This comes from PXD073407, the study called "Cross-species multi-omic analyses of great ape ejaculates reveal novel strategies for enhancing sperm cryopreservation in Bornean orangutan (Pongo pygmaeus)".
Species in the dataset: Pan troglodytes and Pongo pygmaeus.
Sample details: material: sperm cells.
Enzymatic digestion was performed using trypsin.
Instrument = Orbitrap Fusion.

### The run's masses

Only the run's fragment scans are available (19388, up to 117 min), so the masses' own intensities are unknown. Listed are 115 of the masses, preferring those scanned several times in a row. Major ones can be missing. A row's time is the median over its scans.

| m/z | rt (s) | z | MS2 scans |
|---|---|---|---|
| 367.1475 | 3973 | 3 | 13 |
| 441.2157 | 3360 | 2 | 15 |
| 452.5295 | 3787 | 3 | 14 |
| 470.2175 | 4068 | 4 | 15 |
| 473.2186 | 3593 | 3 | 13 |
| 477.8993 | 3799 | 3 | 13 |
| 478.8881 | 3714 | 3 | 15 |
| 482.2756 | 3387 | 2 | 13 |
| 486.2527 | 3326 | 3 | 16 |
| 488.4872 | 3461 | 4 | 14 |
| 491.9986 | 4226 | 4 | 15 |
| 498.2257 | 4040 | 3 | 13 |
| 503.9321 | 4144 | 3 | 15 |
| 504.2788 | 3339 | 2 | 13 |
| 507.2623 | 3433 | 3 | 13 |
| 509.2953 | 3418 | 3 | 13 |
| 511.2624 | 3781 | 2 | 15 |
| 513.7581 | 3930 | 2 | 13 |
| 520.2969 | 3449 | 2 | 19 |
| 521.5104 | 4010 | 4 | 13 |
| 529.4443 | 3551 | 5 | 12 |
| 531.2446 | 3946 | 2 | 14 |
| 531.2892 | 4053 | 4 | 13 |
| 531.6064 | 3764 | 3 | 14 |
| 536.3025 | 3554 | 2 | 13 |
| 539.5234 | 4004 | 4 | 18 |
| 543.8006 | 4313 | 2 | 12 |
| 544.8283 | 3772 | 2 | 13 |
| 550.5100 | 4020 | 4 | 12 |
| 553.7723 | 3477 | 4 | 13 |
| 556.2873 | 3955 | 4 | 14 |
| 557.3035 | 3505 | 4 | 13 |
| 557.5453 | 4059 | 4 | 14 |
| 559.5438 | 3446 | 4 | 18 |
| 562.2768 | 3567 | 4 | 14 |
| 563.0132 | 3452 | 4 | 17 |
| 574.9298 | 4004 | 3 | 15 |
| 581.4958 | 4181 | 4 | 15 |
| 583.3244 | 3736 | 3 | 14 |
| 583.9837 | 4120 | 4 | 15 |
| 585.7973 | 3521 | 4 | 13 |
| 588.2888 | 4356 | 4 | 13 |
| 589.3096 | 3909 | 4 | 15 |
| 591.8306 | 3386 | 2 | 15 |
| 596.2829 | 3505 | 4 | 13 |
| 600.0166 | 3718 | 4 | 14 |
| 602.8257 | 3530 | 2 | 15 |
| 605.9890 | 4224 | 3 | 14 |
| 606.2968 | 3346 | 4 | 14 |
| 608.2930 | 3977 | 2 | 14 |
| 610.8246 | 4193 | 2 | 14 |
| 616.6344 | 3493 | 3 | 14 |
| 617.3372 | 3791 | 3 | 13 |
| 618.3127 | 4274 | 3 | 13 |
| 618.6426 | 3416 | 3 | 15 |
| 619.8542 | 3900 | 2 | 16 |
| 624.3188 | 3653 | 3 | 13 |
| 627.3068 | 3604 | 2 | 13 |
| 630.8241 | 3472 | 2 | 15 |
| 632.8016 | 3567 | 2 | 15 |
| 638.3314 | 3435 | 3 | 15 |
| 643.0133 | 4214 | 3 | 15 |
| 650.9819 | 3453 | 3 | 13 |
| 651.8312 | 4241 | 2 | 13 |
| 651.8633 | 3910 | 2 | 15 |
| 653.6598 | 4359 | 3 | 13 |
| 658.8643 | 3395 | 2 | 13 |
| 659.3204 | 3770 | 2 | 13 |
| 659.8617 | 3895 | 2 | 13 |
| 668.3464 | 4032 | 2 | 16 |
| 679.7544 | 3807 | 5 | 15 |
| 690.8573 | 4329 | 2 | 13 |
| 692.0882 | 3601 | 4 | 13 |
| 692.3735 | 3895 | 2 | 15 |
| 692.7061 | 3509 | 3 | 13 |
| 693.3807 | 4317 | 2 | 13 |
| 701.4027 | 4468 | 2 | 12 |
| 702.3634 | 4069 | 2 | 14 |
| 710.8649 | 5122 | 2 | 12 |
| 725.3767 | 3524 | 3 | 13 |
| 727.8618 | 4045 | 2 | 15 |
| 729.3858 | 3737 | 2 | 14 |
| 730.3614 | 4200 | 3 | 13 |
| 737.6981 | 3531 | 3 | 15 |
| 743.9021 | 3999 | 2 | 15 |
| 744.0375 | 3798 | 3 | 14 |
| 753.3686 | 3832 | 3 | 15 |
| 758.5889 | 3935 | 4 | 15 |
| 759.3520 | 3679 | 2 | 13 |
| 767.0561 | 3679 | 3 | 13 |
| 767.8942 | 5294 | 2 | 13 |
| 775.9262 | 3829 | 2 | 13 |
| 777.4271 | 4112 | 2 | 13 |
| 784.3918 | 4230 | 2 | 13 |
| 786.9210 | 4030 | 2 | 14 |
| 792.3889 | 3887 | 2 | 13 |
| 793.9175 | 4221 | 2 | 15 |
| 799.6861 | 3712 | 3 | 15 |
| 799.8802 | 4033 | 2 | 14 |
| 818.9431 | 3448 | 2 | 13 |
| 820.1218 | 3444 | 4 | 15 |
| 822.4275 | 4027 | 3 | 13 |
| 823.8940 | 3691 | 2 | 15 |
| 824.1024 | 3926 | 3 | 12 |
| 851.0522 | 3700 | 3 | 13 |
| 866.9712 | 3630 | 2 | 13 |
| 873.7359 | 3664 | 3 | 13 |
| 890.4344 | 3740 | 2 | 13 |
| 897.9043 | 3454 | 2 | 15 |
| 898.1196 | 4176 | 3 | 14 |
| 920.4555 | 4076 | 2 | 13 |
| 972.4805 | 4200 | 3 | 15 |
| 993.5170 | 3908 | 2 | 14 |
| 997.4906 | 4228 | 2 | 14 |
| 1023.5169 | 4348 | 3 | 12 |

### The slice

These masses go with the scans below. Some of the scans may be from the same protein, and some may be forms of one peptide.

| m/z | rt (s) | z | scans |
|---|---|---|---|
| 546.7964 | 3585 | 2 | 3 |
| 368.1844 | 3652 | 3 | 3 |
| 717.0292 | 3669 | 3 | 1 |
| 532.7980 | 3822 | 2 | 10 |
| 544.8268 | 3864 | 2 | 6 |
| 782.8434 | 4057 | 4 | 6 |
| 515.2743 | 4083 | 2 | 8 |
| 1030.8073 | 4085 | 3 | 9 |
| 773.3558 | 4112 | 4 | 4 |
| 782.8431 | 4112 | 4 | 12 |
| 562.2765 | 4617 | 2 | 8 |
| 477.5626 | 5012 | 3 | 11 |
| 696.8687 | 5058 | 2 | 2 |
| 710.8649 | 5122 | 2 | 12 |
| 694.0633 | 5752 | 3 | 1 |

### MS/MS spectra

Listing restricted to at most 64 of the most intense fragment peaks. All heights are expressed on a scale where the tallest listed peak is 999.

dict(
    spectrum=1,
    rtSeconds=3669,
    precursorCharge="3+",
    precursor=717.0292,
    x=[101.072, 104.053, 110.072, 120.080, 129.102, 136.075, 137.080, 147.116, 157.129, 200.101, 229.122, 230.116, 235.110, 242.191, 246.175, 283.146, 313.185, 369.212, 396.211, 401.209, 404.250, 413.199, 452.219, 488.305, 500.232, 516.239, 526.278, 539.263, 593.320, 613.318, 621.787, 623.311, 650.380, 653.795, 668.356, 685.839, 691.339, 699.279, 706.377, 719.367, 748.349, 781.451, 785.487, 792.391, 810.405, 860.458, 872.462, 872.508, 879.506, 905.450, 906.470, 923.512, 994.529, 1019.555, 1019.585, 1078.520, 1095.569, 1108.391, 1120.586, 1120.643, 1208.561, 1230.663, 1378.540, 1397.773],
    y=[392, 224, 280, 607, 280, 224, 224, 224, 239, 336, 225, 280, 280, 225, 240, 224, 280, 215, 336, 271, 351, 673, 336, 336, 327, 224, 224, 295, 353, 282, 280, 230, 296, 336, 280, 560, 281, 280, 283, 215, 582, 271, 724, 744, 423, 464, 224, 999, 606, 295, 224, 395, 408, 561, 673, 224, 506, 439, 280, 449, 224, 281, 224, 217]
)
Rank 1: NLHSVTGTLMTDTQFVSAVK (confidence 0.90)
Protein: AKAP3 isoform 1 (AKAP3, A0A6D2XEQ1)
Fragment matches: y4 = 404.250 | y6 = 650.380 | y8 = 879.506 | y9 = 994.529 | y10 = 1095.569 | b4 = 452.219 | b8 = 810.405 | b9 = 923.512 | y1-18 = 129.102 | b7-18 = 691.339 | b8-18 = 792.391 | b9-17 = 906.470 | imm Q = 101.072 | imm M = 104.053 | imm H = 110.072 | imm F = 120.080

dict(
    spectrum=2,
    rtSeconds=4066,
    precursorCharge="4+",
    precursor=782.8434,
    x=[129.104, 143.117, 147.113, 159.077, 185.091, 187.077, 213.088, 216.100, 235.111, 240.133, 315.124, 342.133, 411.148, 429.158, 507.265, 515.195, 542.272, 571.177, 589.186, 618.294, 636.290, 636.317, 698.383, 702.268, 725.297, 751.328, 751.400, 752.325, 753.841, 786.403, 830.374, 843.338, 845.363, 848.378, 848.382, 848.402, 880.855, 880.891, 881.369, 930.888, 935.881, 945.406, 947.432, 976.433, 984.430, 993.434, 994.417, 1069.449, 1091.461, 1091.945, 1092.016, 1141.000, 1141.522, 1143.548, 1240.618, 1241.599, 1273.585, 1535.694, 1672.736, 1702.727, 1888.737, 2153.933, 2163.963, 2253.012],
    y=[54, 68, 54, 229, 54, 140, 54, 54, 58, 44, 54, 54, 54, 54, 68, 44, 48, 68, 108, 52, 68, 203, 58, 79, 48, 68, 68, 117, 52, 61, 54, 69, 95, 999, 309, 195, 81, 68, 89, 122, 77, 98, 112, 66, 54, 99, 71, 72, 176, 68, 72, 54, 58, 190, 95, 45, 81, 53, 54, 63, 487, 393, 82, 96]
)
Rank 1: DAQSFVEAAGTTNFPANEPPVVPDESC(+57.02)LK plus a calcium ion in place of two protons (+37.947 Da), site not determined (confidence 0.40)
Protein: AKAP3 isoform 1 (AKAP3, A0A6D2XEQ1), if the peptide is right
Fragment matches: y1 = 147.113 | y4 = 507.265 | y5 = 636.290 | y6 = 751.328 | y7 = 848.382 | y8 = 947.432 | y11 = 1240.618 | y15(2+) = 845.363 | y21(2+) = 1141.000 | b8 = 848.378 | b10 = 976.433 | b18 = 1888.737 | y5-18 = 618.294 | y13-18(2+) = 752.325 | y15-17 = 1672.736 | b8-18 = 830.374 | b21-18 = 2163.963 | a2 = 159.077 | int PDES = 429.158 | int PDESC(+57.02) = 589.186

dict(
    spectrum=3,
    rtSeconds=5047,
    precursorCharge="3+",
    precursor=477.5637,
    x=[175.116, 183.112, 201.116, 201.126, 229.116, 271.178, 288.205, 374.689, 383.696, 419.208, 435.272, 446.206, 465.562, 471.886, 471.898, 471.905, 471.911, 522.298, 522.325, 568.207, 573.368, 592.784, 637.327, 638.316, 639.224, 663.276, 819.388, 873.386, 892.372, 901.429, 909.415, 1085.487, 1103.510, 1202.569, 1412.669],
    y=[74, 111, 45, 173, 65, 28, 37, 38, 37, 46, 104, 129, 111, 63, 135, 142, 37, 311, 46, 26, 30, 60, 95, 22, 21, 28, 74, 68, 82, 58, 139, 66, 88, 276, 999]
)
Rank 1: EVVSDLIDSFLR and a potassium ion in place of a proton (+37.956 Da), position not fixed by the fragments (confidence 0.90)
Protein: AKAP3 isoform 1 (AKAP3, A0A6D2XEQ1)
Fragment matches: y1 = 175.116 | y2 = 288.205 | y3 = 435.272 | y4 = 522.298 | y5 = 637.327 | y9 = 1103.510 | y10 = 1202.569 | b2 = 229.116 | b5 = 568.207 | b8 = 909.415 | y2-17 = 271.178 | y9-18 = 1085.487 | y10-18(2+) = 592.784 | b6-18 = 663.276 | a2 = 201.126 | precursor-17(3+) = 471.898

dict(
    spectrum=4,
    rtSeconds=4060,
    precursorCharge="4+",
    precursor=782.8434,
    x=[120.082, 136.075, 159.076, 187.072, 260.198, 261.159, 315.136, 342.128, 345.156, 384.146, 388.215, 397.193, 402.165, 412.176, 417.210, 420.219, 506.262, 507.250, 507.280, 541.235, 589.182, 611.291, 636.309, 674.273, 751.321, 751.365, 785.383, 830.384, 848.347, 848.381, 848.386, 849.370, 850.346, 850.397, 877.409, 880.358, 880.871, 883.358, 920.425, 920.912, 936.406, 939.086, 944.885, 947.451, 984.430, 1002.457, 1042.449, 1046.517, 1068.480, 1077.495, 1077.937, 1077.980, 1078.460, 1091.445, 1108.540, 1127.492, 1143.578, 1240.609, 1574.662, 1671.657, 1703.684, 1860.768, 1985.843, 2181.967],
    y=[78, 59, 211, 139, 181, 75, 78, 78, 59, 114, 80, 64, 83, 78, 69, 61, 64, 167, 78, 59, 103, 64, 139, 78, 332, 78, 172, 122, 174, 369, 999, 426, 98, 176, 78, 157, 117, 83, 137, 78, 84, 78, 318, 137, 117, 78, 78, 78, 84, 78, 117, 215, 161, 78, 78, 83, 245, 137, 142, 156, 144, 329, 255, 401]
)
Rank 1: DAQSFVEAAGTTNFPANEPPVVPDESC(+57.02)LK and a calcium ion in place of two protons (+37.947 Da), position not fixed by the fragments (confidence 0.40)
Protein: AKAP3 isoform 1 (AKAP3, A0A6D2XEQ1), if the peptide is right
Fragment matches: y2 = 260.198 | y4 = 507.250 | y5 = 636.309 | y6 = 751.321 | y7 = 848.386 | y8 = 947.451 | y9 = 1046.517 | y10 = 1143.578 | y11 = 1240.609 | b2 = 187.072 | b3 = 315.136 | b4 = 402.165 | b8 = 848.381 | b11 = 1077.495 | b19 = 1985.843 | b21 = 2181.967 | y14-18 = 1574.662 | y19-17(2+) = 1068.480 | b4-18 = 384.146 | b8-18 = 830.384 | a2 = 159.076 | imm F = 120.082

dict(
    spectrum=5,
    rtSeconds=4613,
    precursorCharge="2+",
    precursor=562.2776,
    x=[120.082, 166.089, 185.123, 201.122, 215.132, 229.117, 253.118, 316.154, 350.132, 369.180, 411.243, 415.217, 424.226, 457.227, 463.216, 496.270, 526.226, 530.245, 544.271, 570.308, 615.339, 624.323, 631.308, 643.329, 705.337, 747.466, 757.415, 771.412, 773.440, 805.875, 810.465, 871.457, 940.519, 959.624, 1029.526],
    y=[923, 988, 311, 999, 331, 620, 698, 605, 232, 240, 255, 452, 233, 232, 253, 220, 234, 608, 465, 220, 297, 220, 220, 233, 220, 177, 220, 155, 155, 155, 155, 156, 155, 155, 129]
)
Rank 1: EVVSDLIDSF (confidence 0.90)
Protein: AKAP3 isoform 1 (AKAP3, A0A6D2XEQ1)
Fragment matches: y1 = 166.089 | y2 = 253.118 | b2 = 229.117 | b4 = 415.217 | b5 = 530.245 | b6 = 643.329 | b8 = 871.457 | y3-18 = 350.132 | y4-18 = 463.216 | a2 = 201.122 | a6 = 615.339 | int DLID = 457.227 | imm F = 120.082

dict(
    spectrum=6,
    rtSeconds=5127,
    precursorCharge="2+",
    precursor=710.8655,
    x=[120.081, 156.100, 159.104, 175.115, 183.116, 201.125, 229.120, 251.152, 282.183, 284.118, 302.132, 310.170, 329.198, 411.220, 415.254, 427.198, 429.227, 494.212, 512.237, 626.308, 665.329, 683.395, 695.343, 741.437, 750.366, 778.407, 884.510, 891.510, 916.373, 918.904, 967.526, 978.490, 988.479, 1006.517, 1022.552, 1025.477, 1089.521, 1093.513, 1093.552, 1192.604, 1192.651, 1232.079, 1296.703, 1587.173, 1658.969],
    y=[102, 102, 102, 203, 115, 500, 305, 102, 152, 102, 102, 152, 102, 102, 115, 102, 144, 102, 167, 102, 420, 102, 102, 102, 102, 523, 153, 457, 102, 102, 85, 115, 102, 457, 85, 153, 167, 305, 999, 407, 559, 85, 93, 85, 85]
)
Against scan 3, this peptide measures about 9.95 Da lighter. The peaks in common include that scan's b2. Moved by the same mass: that scan's y9 to 1093.552, y10 to 1192.604.
Rank 1: EVVSDLIDS(+27.99)FLR (confidence 0.85)
Protein: AKAP3 isoform 1 (AKAP3, A0A6D2XEQ1)
Fragment matches: y5 = 665.329 | y6 = 778.407 | y7 = 891.510 | y8 = 1006.517 | y9 = 1093.552 | y10 = 1192.604 | b2 = 229.120 | b3-18 = 310.170 | b5-18 = 512.237 | a2 = 201.125 | imm F = 120.081

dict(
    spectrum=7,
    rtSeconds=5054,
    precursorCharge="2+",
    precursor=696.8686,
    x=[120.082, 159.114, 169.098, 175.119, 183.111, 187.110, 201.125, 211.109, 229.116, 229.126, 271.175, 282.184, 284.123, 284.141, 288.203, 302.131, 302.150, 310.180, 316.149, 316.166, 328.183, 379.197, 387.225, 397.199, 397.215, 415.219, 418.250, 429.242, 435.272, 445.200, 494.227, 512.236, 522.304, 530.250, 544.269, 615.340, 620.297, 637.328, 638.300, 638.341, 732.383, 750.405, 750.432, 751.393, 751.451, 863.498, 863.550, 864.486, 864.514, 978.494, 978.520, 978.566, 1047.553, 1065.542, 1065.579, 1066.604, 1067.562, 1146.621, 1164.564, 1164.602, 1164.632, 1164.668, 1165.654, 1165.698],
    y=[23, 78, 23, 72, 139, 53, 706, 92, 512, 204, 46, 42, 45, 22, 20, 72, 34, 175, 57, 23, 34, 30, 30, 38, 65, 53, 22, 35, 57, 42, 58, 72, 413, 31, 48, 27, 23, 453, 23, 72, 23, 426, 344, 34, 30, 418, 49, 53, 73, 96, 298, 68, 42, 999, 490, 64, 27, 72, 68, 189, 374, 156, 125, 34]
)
Against scan 6, the neutral mass is about 27.99 Da lighter. The peaks in common include scan 6's b2. Shifted by that mass: scan 6's y5 to 637.328, y6 to 750.405, y7 to 863.498, y8 to 978.520, y9 to 1065.542.
Rank 1: EVVSDLIDSFLR (confidence 0.99)
Protein: AKAP3 isoform 1 (AKAP3, A0A6D2XEQ1)
Fragment matches: y1 = 175.119 | y2 = 288.203 | y3 = 435.272 | y4 = 522.304 | y5 = 637.328 | y6 = 750.405 | y7 = 863.498 | y8 = 978.520 | y9 = 1065.542 | y10 = 1164.632 | b2 = 229.116 | b3 = 328.183 | b4 = 415.219 | b5 = 530.250 | y2-17 = 271.175 | y3-17 = 418.250 | y5-17 = 620.297 | y9-18 = 1047.553 | y10-18 = 1146.621 | b2-18 = 211.109 | b3-18 = 310.180 | b4-18 = 397.215 | b5-18 = 512.236 | a2 = 201.125 | a4 = 387.225 | int SDL = 316.149 | imm F = 120.082

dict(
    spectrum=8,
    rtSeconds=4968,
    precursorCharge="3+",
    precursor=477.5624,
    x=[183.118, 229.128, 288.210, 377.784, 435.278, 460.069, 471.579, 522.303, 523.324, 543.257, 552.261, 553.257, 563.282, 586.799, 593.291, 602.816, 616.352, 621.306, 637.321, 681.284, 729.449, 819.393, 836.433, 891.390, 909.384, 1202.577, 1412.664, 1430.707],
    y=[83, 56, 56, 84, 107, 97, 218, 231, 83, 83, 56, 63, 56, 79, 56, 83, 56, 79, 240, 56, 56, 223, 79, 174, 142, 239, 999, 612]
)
Relative to scan 7, the neutral mass is about 37.94 Da heavier. The peaks in common include that scan's y3, y4 and y5. Moved by the same mass: that scan's y10 to 1202.577.
Rank 1: EVVSDLIDSFLR + a calcium ion in place of two protons (+37.947 Da) (site open) (confidence 0.90)
Protein: AKAP3 isoform 1 (AKAP3, A0A6D2XEQ1)
Fragment matches: y3 = 435.278 | y4 = 522.303 | y5 = 637.321 | y9(2+) = 552.261 | y10 = 1202.577 | b6 = 681.284 | b8 = 909.384 | y9-18(2+) = 543.257 | b8-18 = 891.390

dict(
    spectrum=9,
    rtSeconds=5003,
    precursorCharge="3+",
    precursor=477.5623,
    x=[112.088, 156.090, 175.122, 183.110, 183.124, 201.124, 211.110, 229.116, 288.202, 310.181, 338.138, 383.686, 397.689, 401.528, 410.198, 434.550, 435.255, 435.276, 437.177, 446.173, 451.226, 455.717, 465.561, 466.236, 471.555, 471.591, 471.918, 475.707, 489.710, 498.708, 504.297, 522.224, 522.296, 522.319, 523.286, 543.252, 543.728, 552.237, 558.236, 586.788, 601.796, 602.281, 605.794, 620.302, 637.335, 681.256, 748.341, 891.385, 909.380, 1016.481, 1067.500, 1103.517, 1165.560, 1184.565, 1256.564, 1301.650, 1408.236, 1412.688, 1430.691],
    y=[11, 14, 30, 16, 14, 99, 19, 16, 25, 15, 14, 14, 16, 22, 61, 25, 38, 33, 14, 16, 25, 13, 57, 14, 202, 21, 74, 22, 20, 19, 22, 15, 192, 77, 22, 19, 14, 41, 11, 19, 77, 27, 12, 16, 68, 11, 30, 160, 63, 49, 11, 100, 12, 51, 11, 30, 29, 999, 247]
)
Same precursor as scan 8. A modification may sit on another residue here, which would move the fragments between the two sites. Shared peaks include that scan's b8, y3 and y4.
Rank 1: EVVSDLIDSFLR + a calcium ion in place of two protons (+37.947 Da) (site open) (confidence 0.90)
Protein: AKAP3 isoform 1 (AKAP3, A0A6D2XEQ1)
Fragment matches: y1 = 175.122 | y2 = 288.202 | y3 = 435.276 | y4 = 522.296 | y5(2+) = 338.138 | y7(2+) = 451.226 | y8 = 1016.481 | y9 = 1103.517 | y10(2+) = 601.796 | y10(3+) = 401.528 | y11 = 1301.650 | y11(3+) = 434.550 | b2 = 229.116 | b8 = 909.380 | b11 = 1256.564 | y4-18 = 504.297 | y9-18(2+) = 543.252 | y10-18 = 1184.565 | b2-18 = 211.110 | b3-18 = 310.181 | b8-18 = 891.385 | a2 = 201.124 | precursor-18(3+) = 471.555 | precursor = 1430.691 | imm R-17 = 112.088

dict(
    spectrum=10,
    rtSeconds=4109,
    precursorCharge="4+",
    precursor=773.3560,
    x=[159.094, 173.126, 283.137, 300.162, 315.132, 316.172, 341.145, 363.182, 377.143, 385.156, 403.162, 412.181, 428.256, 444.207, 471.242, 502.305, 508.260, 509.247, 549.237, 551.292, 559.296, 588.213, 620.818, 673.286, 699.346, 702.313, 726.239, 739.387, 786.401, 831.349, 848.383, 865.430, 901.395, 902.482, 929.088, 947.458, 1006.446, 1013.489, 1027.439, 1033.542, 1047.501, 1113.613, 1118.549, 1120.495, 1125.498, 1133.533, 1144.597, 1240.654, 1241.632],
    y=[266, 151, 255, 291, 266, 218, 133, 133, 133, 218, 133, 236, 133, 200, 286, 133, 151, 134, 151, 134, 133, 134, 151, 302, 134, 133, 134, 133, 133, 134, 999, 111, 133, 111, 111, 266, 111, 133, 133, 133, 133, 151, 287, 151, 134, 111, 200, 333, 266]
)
Rank 1: DAQSFVEAAGTTNFPANEPPVVPDESC(+57.02)LK (confidence 0.60)
Protein: AKAP3 isoform 1 (AKAP3, A0A6D2XEQ1), if the peptide is right
Fragment matches: y8 = 947.458 | y11(2+) = 620.818 | b3 = 315.132 | b5 = 549.237 | b8 = 848.383 | b8-17 = 831.349 | int NEP = 341.145

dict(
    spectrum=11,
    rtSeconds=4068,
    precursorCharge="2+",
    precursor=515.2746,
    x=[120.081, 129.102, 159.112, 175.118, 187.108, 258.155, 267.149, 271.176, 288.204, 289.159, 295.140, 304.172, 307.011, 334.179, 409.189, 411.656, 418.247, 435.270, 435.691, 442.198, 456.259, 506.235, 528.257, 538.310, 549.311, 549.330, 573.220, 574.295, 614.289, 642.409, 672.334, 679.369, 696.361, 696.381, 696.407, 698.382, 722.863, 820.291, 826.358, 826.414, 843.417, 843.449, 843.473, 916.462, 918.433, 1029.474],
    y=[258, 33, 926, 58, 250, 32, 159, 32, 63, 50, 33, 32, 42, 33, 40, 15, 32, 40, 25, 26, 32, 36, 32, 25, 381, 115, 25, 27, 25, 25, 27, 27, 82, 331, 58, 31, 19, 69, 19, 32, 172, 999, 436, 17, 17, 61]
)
Rank 1: SVFFNFIR (confidence 0.99)
Protein: AKAP3 isoform 1 (AKAP3, A0A6D2XEQ1)
Fragment matches: y1 = 175.118 | y2 = 288.204 | y3 = 435.270 | y4 = 549.311 | y5 = 696.381 | y6 = 843.449 | b2 = 187.108 | b3 = 334.179 | y2-17 = 271.176 | y3-17 = 418.247 | y6-17 = 826.414 | a2 = 159.112 | int FFN = 409.189 | imm F = 120.081

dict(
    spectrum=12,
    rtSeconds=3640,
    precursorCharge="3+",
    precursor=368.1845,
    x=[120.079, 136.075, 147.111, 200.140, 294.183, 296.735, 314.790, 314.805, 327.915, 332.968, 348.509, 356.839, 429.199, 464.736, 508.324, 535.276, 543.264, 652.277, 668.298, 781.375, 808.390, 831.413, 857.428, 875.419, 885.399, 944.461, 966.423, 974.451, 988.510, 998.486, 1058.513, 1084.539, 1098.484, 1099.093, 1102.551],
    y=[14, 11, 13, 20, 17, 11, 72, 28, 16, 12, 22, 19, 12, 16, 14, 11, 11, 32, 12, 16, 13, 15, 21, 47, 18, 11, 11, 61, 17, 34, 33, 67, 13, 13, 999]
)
Rank 1: NLLSETIFK with a calcium ion in place of two protons (+37.947 Da); the site is not settled (confidence 0.40)
Protein: AKAP3 isoform 1 (AKAP3, A0A6D2XEQ1), if the peptide is right
Fragment matches: y1 = 147.111 | y2 = 294.183 | y7 = 875.419 | y8 = 988.510 | y7-18(2+) = 429.199 | a2 = 200.140 | precursor = 1102.551 | imm F = 120.079

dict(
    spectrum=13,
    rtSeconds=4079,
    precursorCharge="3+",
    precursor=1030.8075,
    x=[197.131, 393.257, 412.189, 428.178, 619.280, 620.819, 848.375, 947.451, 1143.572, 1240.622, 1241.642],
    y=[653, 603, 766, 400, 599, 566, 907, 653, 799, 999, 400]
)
Rank 1: DAQSFVEAAGTTNFPANEPPVVPDESC(+57.02)LK (confidence 0.60)
Protein: AKAP3 isoform 1 (AKAP3, A0A6D2XEQ1), if the peptide is right
Fragment matches: y8 = 947.451 | y10 = 1143.572 | y11 = 1240.622 | y11(2+) = 620.819 | b8 = 848.375 | y5-17 = 619.280

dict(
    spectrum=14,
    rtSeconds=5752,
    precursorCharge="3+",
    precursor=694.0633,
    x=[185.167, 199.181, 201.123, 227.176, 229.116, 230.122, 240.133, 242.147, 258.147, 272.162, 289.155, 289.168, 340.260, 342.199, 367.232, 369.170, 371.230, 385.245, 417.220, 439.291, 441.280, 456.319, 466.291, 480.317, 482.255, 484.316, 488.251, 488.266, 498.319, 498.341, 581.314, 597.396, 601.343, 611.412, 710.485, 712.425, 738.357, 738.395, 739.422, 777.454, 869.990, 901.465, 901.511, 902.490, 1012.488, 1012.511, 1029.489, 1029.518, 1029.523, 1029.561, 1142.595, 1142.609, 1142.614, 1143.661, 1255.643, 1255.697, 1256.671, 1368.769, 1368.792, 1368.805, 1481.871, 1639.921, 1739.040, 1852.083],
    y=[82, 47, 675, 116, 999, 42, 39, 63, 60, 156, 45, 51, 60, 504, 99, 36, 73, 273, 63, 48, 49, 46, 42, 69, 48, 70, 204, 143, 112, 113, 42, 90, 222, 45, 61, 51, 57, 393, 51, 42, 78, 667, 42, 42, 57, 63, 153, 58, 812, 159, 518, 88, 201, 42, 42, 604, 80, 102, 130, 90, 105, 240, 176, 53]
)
Rank 1: DLIVSALLLIQYHLAQGGR (confidence 0.99)
Protein: AKAP3 isoform 1 (AKAP3, A0A6D2XEQ1)
Fragment matches: y4 = 417.220 | y5 = 488.251 | y6 = 601.343 | y7 = 738.395 | y8 = 901.465 | y9 = 1029.523 | y10 = 1142.609 | y11 = 1255.697 | y12 = 1368.769 | y13 = 1481.871 | y15 = 1639.921 | y16(2+) = 869.990 | y17 = 1852.083 | b2 = 229.116 | b3 = 342.199 | b7 = 712.425 | y9-17 = 1012.488 | a2 = 201.123 | int LI-28 = 199.181 | int LI = 227.176 | int VSA-18 = 240.133 | int VSA = 258.147 | int SAL = 272.162 | int LLL = 340.260 | int IVSA = 371.230 | int SALL = 385.245 | b2 13C = 230.122

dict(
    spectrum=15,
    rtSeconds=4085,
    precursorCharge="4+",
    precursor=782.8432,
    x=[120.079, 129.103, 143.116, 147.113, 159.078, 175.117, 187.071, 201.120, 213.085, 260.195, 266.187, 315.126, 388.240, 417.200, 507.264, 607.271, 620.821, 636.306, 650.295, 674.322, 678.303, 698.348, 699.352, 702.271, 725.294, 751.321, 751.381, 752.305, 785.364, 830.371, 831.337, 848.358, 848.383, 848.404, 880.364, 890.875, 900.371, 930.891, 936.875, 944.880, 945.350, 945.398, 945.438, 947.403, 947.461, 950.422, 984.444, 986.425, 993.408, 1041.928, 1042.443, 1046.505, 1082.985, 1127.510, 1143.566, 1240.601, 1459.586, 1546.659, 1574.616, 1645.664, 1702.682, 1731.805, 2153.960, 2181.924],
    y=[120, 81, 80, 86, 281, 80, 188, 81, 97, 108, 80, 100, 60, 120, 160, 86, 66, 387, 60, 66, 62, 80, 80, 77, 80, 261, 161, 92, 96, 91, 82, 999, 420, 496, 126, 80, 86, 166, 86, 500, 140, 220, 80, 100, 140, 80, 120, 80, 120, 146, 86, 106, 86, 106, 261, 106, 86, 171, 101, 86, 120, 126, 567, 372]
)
Rank 1: DAQSFVEAAGTTNFPANEPPVVPDESC(+57.02)LK and a calcium ion in place of two protons (+37.947 Da), position not fixed by the fragments (confidence 0.90)
Protein: AKAP3 isoform 1 (AKAP3, A0A6D2XEQ1)
Fragment matches: y1 = 147.113 | y2 = 260.195 | y4 = 507.264 | y5 = 636.306 | y6 = 751.321 | y7 = 848.383 | y8 = 947.461 | y9 = 1046.505 | y10 = 1143.566 | y11 = 1240.601 | y11(2+) = 620.821 | b2 = 187.071 | b3 = 315.126 | b15 = 1574.616 | b16 = 1645.664 | b21 = 2181.924 | y1-18 = 129.103 | y7-18 = 830.371 | y7-17 = 831.337 | b14-18 = 1459.586 | a2 = 159.078 | int PDESC(+57.02)L = 702.271 | imm F = 120.079

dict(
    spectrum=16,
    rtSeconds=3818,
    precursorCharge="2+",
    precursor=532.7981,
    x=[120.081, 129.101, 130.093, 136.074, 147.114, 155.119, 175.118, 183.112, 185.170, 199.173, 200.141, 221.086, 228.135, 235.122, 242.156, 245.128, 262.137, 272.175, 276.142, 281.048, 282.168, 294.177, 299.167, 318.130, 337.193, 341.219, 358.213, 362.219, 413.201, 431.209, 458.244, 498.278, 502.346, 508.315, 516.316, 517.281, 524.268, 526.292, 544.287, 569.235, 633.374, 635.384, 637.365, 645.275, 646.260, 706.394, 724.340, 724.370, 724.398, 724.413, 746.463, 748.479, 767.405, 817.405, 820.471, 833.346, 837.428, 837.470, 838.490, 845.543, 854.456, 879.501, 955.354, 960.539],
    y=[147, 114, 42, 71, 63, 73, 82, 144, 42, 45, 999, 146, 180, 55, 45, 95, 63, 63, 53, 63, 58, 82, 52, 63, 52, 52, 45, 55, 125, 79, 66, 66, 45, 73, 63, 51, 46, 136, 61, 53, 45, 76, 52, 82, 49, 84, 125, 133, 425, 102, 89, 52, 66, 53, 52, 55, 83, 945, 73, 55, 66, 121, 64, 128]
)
Rank 1: NLLSETIFK (confidence 0.99)
Protein: AKAP3 isoform 1 (AKAP3, A0A6D2XEQ1)
Fragment matches: y1 = 147.114 | y2 = 294.177 | y4 = 508.315 | y5 = 637.365 | y6 = 724.398 | y7 = 837.470 | b2 = 228.135 | b3 = 341.219 | y1-18 = 129.101 | a2 = 200.141 | int SET = 318.130 | imm F = 120.081

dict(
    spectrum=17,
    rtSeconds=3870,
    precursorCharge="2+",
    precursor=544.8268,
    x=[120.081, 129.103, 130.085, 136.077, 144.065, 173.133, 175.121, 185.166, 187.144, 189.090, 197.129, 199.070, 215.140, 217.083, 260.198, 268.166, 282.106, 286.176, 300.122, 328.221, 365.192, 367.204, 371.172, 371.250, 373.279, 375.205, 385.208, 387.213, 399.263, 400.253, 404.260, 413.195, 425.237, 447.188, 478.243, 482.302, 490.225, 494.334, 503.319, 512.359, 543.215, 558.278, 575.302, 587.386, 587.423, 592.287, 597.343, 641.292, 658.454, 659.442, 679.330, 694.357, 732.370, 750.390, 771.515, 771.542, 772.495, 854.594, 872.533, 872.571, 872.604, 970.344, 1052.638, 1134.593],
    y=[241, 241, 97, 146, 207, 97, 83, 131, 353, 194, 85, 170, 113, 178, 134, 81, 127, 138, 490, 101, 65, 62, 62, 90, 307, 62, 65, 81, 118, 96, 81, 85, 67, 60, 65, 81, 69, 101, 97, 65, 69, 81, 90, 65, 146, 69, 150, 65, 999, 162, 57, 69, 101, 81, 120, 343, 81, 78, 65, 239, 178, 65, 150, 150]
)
Rank 1: DTTIATILLK (confidence 0.99)
Protein: AKAP3 isoform 1 (AKAP3, A0A6D2XEQ1)
Fragment matches: y2 = 260.198 | y3 = 373.279 | y5 = 587.423 | y6 = 658.454 | y7 = 771.542 | y8 = 872.571 | b2 = 217.083 | y1-18 = 129.103 | y1-17 = 130.085 | b2-18 = 199.070 | b3-18 = 300.122 | a2 = 189.090 | int TIA-18 = 268.166 | int TIA = 286.176 | int IATI = 399.263

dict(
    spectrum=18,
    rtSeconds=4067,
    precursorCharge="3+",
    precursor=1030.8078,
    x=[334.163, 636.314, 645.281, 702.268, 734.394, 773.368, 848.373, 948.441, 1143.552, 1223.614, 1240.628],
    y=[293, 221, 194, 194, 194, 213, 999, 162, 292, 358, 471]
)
Rank 1: DAQSFVEAAGTTNFPANEPPVVPDESC(+57.02)LK (confidence 0.60)
Protein: AKAP3 isoform 1 (AKAP3, A0A6D2XEQ1), if the peptide is right
Fragment matches: y5 = 636.314 | y10 = 1143.552 | y11 = 1240.628 | b8 = 848.373 | y11-17 = 1223.614 | y17-17(2+) = 948.441

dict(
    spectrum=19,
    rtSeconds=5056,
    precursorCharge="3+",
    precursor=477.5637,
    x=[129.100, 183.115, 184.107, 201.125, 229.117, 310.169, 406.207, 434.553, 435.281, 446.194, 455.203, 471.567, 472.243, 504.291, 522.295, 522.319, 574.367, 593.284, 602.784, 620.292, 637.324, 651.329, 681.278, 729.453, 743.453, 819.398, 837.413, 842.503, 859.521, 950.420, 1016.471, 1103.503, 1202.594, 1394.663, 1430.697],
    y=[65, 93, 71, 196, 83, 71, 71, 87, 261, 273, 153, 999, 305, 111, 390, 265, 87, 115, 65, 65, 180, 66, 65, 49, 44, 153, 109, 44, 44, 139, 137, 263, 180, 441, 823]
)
The same precursor as scan 3 and at about the same time. Recurring here: scan 3's b2, y4, y5 and y9.
Rank 1: EVVSDLIDSFLR plus a potassium ion in place of a proton (+37.956 Da), site not determined (confidence 0.90)
Protein: AKAP3 isoform 1 (AKAP3, A0A6D2XEQ1)
Fragment matches: y4 = 522.295 | y5 = 637.324 | y8 = 1016.471 | y9 = 1103.503 | y11(2+) = 651.329 | y11(3+) = 434.553 | b2 = 229.117 | b6 = 681.278 | y4-18 = 504.291 | y5-17 = 620.292 | b3-18 = 310.169 | a2 = 201.125 | precursor-18(3+) = 471.567

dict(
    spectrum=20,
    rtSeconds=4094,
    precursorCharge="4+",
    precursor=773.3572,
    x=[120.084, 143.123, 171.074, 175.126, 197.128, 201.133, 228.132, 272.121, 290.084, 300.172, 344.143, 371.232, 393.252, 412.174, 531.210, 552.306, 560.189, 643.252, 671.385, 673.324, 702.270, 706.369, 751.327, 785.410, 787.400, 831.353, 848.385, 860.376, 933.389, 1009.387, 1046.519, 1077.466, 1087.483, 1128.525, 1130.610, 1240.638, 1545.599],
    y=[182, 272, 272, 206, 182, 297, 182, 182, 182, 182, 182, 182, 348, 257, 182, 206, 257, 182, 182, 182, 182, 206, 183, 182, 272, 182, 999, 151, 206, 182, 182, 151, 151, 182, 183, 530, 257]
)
Rank 1: DAQSFVEAAGTTNFPANEPPVVPDESC(+57.02)LK (confidence 0.60)
Protein: AKAP3 isoform 1 (AKAP3, A0A6D2XEQ1), if the peptide is right
Fragment matches: y6 = 751.327 | y9 = 1046.519 | y11 = 1240.638 | b8 = 848.385 | b11 = 1077.466 | b5-18 = 531.210 | b8-17 = 831.353 | int PPVV = 393.252 | imm F = 120.084

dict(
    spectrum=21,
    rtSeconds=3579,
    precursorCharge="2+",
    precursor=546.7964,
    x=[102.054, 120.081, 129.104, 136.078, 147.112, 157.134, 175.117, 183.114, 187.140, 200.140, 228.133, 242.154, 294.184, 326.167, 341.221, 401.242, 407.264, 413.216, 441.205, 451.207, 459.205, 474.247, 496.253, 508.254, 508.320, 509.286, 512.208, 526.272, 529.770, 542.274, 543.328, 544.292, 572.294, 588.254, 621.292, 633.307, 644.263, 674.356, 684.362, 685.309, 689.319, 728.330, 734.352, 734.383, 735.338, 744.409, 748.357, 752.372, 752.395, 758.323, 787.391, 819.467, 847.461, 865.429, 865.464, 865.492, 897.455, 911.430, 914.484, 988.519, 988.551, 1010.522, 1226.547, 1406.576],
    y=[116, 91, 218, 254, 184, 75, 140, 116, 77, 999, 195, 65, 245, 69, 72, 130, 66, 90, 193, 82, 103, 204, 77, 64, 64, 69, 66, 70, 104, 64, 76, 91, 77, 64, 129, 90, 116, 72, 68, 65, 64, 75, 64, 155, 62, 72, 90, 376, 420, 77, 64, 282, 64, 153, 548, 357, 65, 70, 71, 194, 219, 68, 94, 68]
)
Relative to scan 16, the neutral mass is about 28.00 Da heavier. Recurring here: that scan's b2, b3, y1, y2 and y4. Shifted by that mass: that scan's y7 to 865.464.
Rank 1: NLLS(+27.99)ETIFK (confidence 0.80); NLLSET(+27.99)IFK (confidence 0.05)
Same sequence; the site is what is uncertain.
Protein: AKAP3 isoform 1 (AKAP3, A0A6D2XEQ1)
Fragment matches (first sequence): y1 = 147.112 | y2 = 294.184 | y3 = 407.264 | y4 = 508.320 | y6 = 752.372 | y7 = 865.464 | b2 = 228.133 | b3 = 341.221 | y6-18 = 734.383 | y7-18 = 847.461 | a2 = 200.140 | int LS(+27.99)ET = 459.205 | imm E = 102.054 | imm F = 120.081

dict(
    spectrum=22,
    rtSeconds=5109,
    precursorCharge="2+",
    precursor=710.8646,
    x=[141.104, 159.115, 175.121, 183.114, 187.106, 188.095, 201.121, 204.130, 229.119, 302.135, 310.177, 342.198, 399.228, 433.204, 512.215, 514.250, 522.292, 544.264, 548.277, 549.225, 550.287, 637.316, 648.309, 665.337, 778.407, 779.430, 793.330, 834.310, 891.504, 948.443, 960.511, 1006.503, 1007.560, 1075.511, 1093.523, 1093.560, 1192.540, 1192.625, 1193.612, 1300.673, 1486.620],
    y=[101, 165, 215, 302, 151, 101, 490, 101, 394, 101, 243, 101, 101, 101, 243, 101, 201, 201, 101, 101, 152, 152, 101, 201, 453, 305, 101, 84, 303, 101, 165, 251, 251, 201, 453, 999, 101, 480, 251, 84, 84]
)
Same precursor as scan 6 and at about the same time. The peaks in common include scan 6's b2, y5, y6, y7, y8, y9 and y10.
Rank 1: EVVSDLIDS(+27.99)FLR (confidence 0.85)
Protein: AKAP3 isoform 1 (AKAP3, A0A6D2XEQ1)
Fragment matches: y1 = 175.121 | y4 = 550.287 | y5 = 665.337 | y6 = 778.407 | y7 = 891.504 | y8 = 1006.503 | y9 = 1093.560 | y10 = 1192.625 | b2 = 229.119 | y5-17 = 648.309 | b3-18 = 310.177 | a2 = 201.121 | int VSD = 302.135

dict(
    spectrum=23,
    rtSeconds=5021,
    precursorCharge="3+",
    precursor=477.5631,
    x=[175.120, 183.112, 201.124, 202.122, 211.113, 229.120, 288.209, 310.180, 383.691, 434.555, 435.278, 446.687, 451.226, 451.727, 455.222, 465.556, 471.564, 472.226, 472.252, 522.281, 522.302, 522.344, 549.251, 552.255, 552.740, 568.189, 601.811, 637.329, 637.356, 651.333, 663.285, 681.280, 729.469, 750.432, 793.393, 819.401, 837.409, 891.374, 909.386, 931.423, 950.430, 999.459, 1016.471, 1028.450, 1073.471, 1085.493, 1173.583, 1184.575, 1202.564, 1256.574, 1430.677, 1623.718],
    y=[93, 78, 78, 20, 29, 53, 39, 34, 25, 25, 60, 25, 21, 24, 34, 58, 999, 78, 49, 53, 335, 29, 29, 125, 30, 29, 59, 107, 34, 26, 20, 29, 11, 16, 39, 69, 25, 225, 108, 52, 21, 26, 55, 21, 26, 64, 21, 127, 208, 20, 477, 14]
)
The same precursor as scan 8. Recurring here: that scan's b6, b8, y3, y4, y5, y9(2+) and y10.
Rank 1: EVVSDLIDSFLR + a calcium ion in place of two protons (+37.947 Da) (site open) (confidence 0.90)
Protein: AKAP3 isoform 1 (AKAP3, A0A6D2XEQ1)
Fragment matches: y1 = 175.120 | y2 = 288.209 | y3 = 435.278 | y4 = 522.302 | y5 = 637.329 | y8 = 1016.471 | y9(2+) = 552.255 | y10 = 1202.564 | y11(2+) = 651.333 | y11(3+) = 434.555 | b2 = 229.120 | b5 = 568.189 | b6 = 681.280 | b8 = 909.386 | b11 = 1256.574 | y8-17 = 999.459 | y9-18 = 1085.493 | y10-18 = 1184.575 | b3-18 = 310.180 | b8-18 = 891.374 | a2 = 201.124 | precursor-18(3+) = 471.564 | precursor = 1430.677

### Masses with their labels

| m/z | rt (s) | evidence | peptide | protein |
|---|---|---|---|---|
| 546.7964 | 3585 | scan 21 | NLLS(+27.99)ETIFK (site uncertain) | AKAP3 |
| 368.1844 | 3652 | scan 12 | NLLSETIFK with a calcium ion in place of two protons (+37.947 Da) (unlocalised) (only a guess) | AKAP3, if the peptide is right |
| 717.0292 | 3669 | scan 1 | NLHSVTGTLMTDTQFVSAVK | AKAP3 |
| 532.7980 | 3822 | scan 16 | NLLSETIFK | AKAP3 |
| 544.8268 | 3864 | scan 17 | DTTIATILLK | AKAP3 |
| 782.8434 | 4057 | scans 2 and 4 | DAQSFVEAAGTTNFPANEPPVVPDESC(+57.02)LK, carrying a calcium ion in place of two protons (+37.947 Da) at an undetermined site (only a guess) | AKAP3, if the peptide is right |
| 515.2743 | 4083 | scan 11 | SVFFNFIR | AKAP3 |
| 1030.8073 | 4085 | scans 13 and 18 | DAQSFVEAAGTTNFPANEPPVVPDESC(+57.02)LK (uncertain) | AKAP3, if the peptide is right |
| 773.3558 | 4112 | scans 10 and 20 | DAQSFVEAAGTTNFPANEPPVVPDESC(+57.02)LK (uncertain) | AKAP3, if the peptide is right |
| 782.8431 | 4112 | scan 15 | DAQSFVEAAGTTNFPANEPPVVPDESC(+57.02)LK with a calcium ion in place of two protons (+37.947 Da) (unlocalised) | AKAP3 |
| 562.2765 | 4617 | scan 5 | EVVSDLIDSF | AKAP3 |
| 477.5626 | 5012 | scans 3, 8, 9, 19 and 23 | EVVSDLIDSFLR, carrying a calcium ion in place of two protons (+37.947 Da) at an undetermined site | AKAP3 |
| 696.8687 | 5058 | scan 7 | EVVSDLIDSFLR | AKAP3 |
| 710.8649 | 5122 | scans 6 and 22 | EVVSDLIDS(+27.99)FLR | AKAP3 |
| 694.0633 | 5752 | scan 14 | DLIVSALLLIQYHLAQGGR | AKAP3 |

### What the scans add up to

- Scans 1, 3, 5, 6, 7, 8, 9, 11, 14, 15, 16, 17, 19, 21, 22 and 23: 8 peptides of AKAP3 isoform 1 (AKAP3, A0A6D2XEQ1). These scans cover residues 310-319, 328-359, 526-544, 546-574 and 592-608 of its 858 residues. Scans 2, 4, 10, 12, 13, 18 and 20 may belong here too.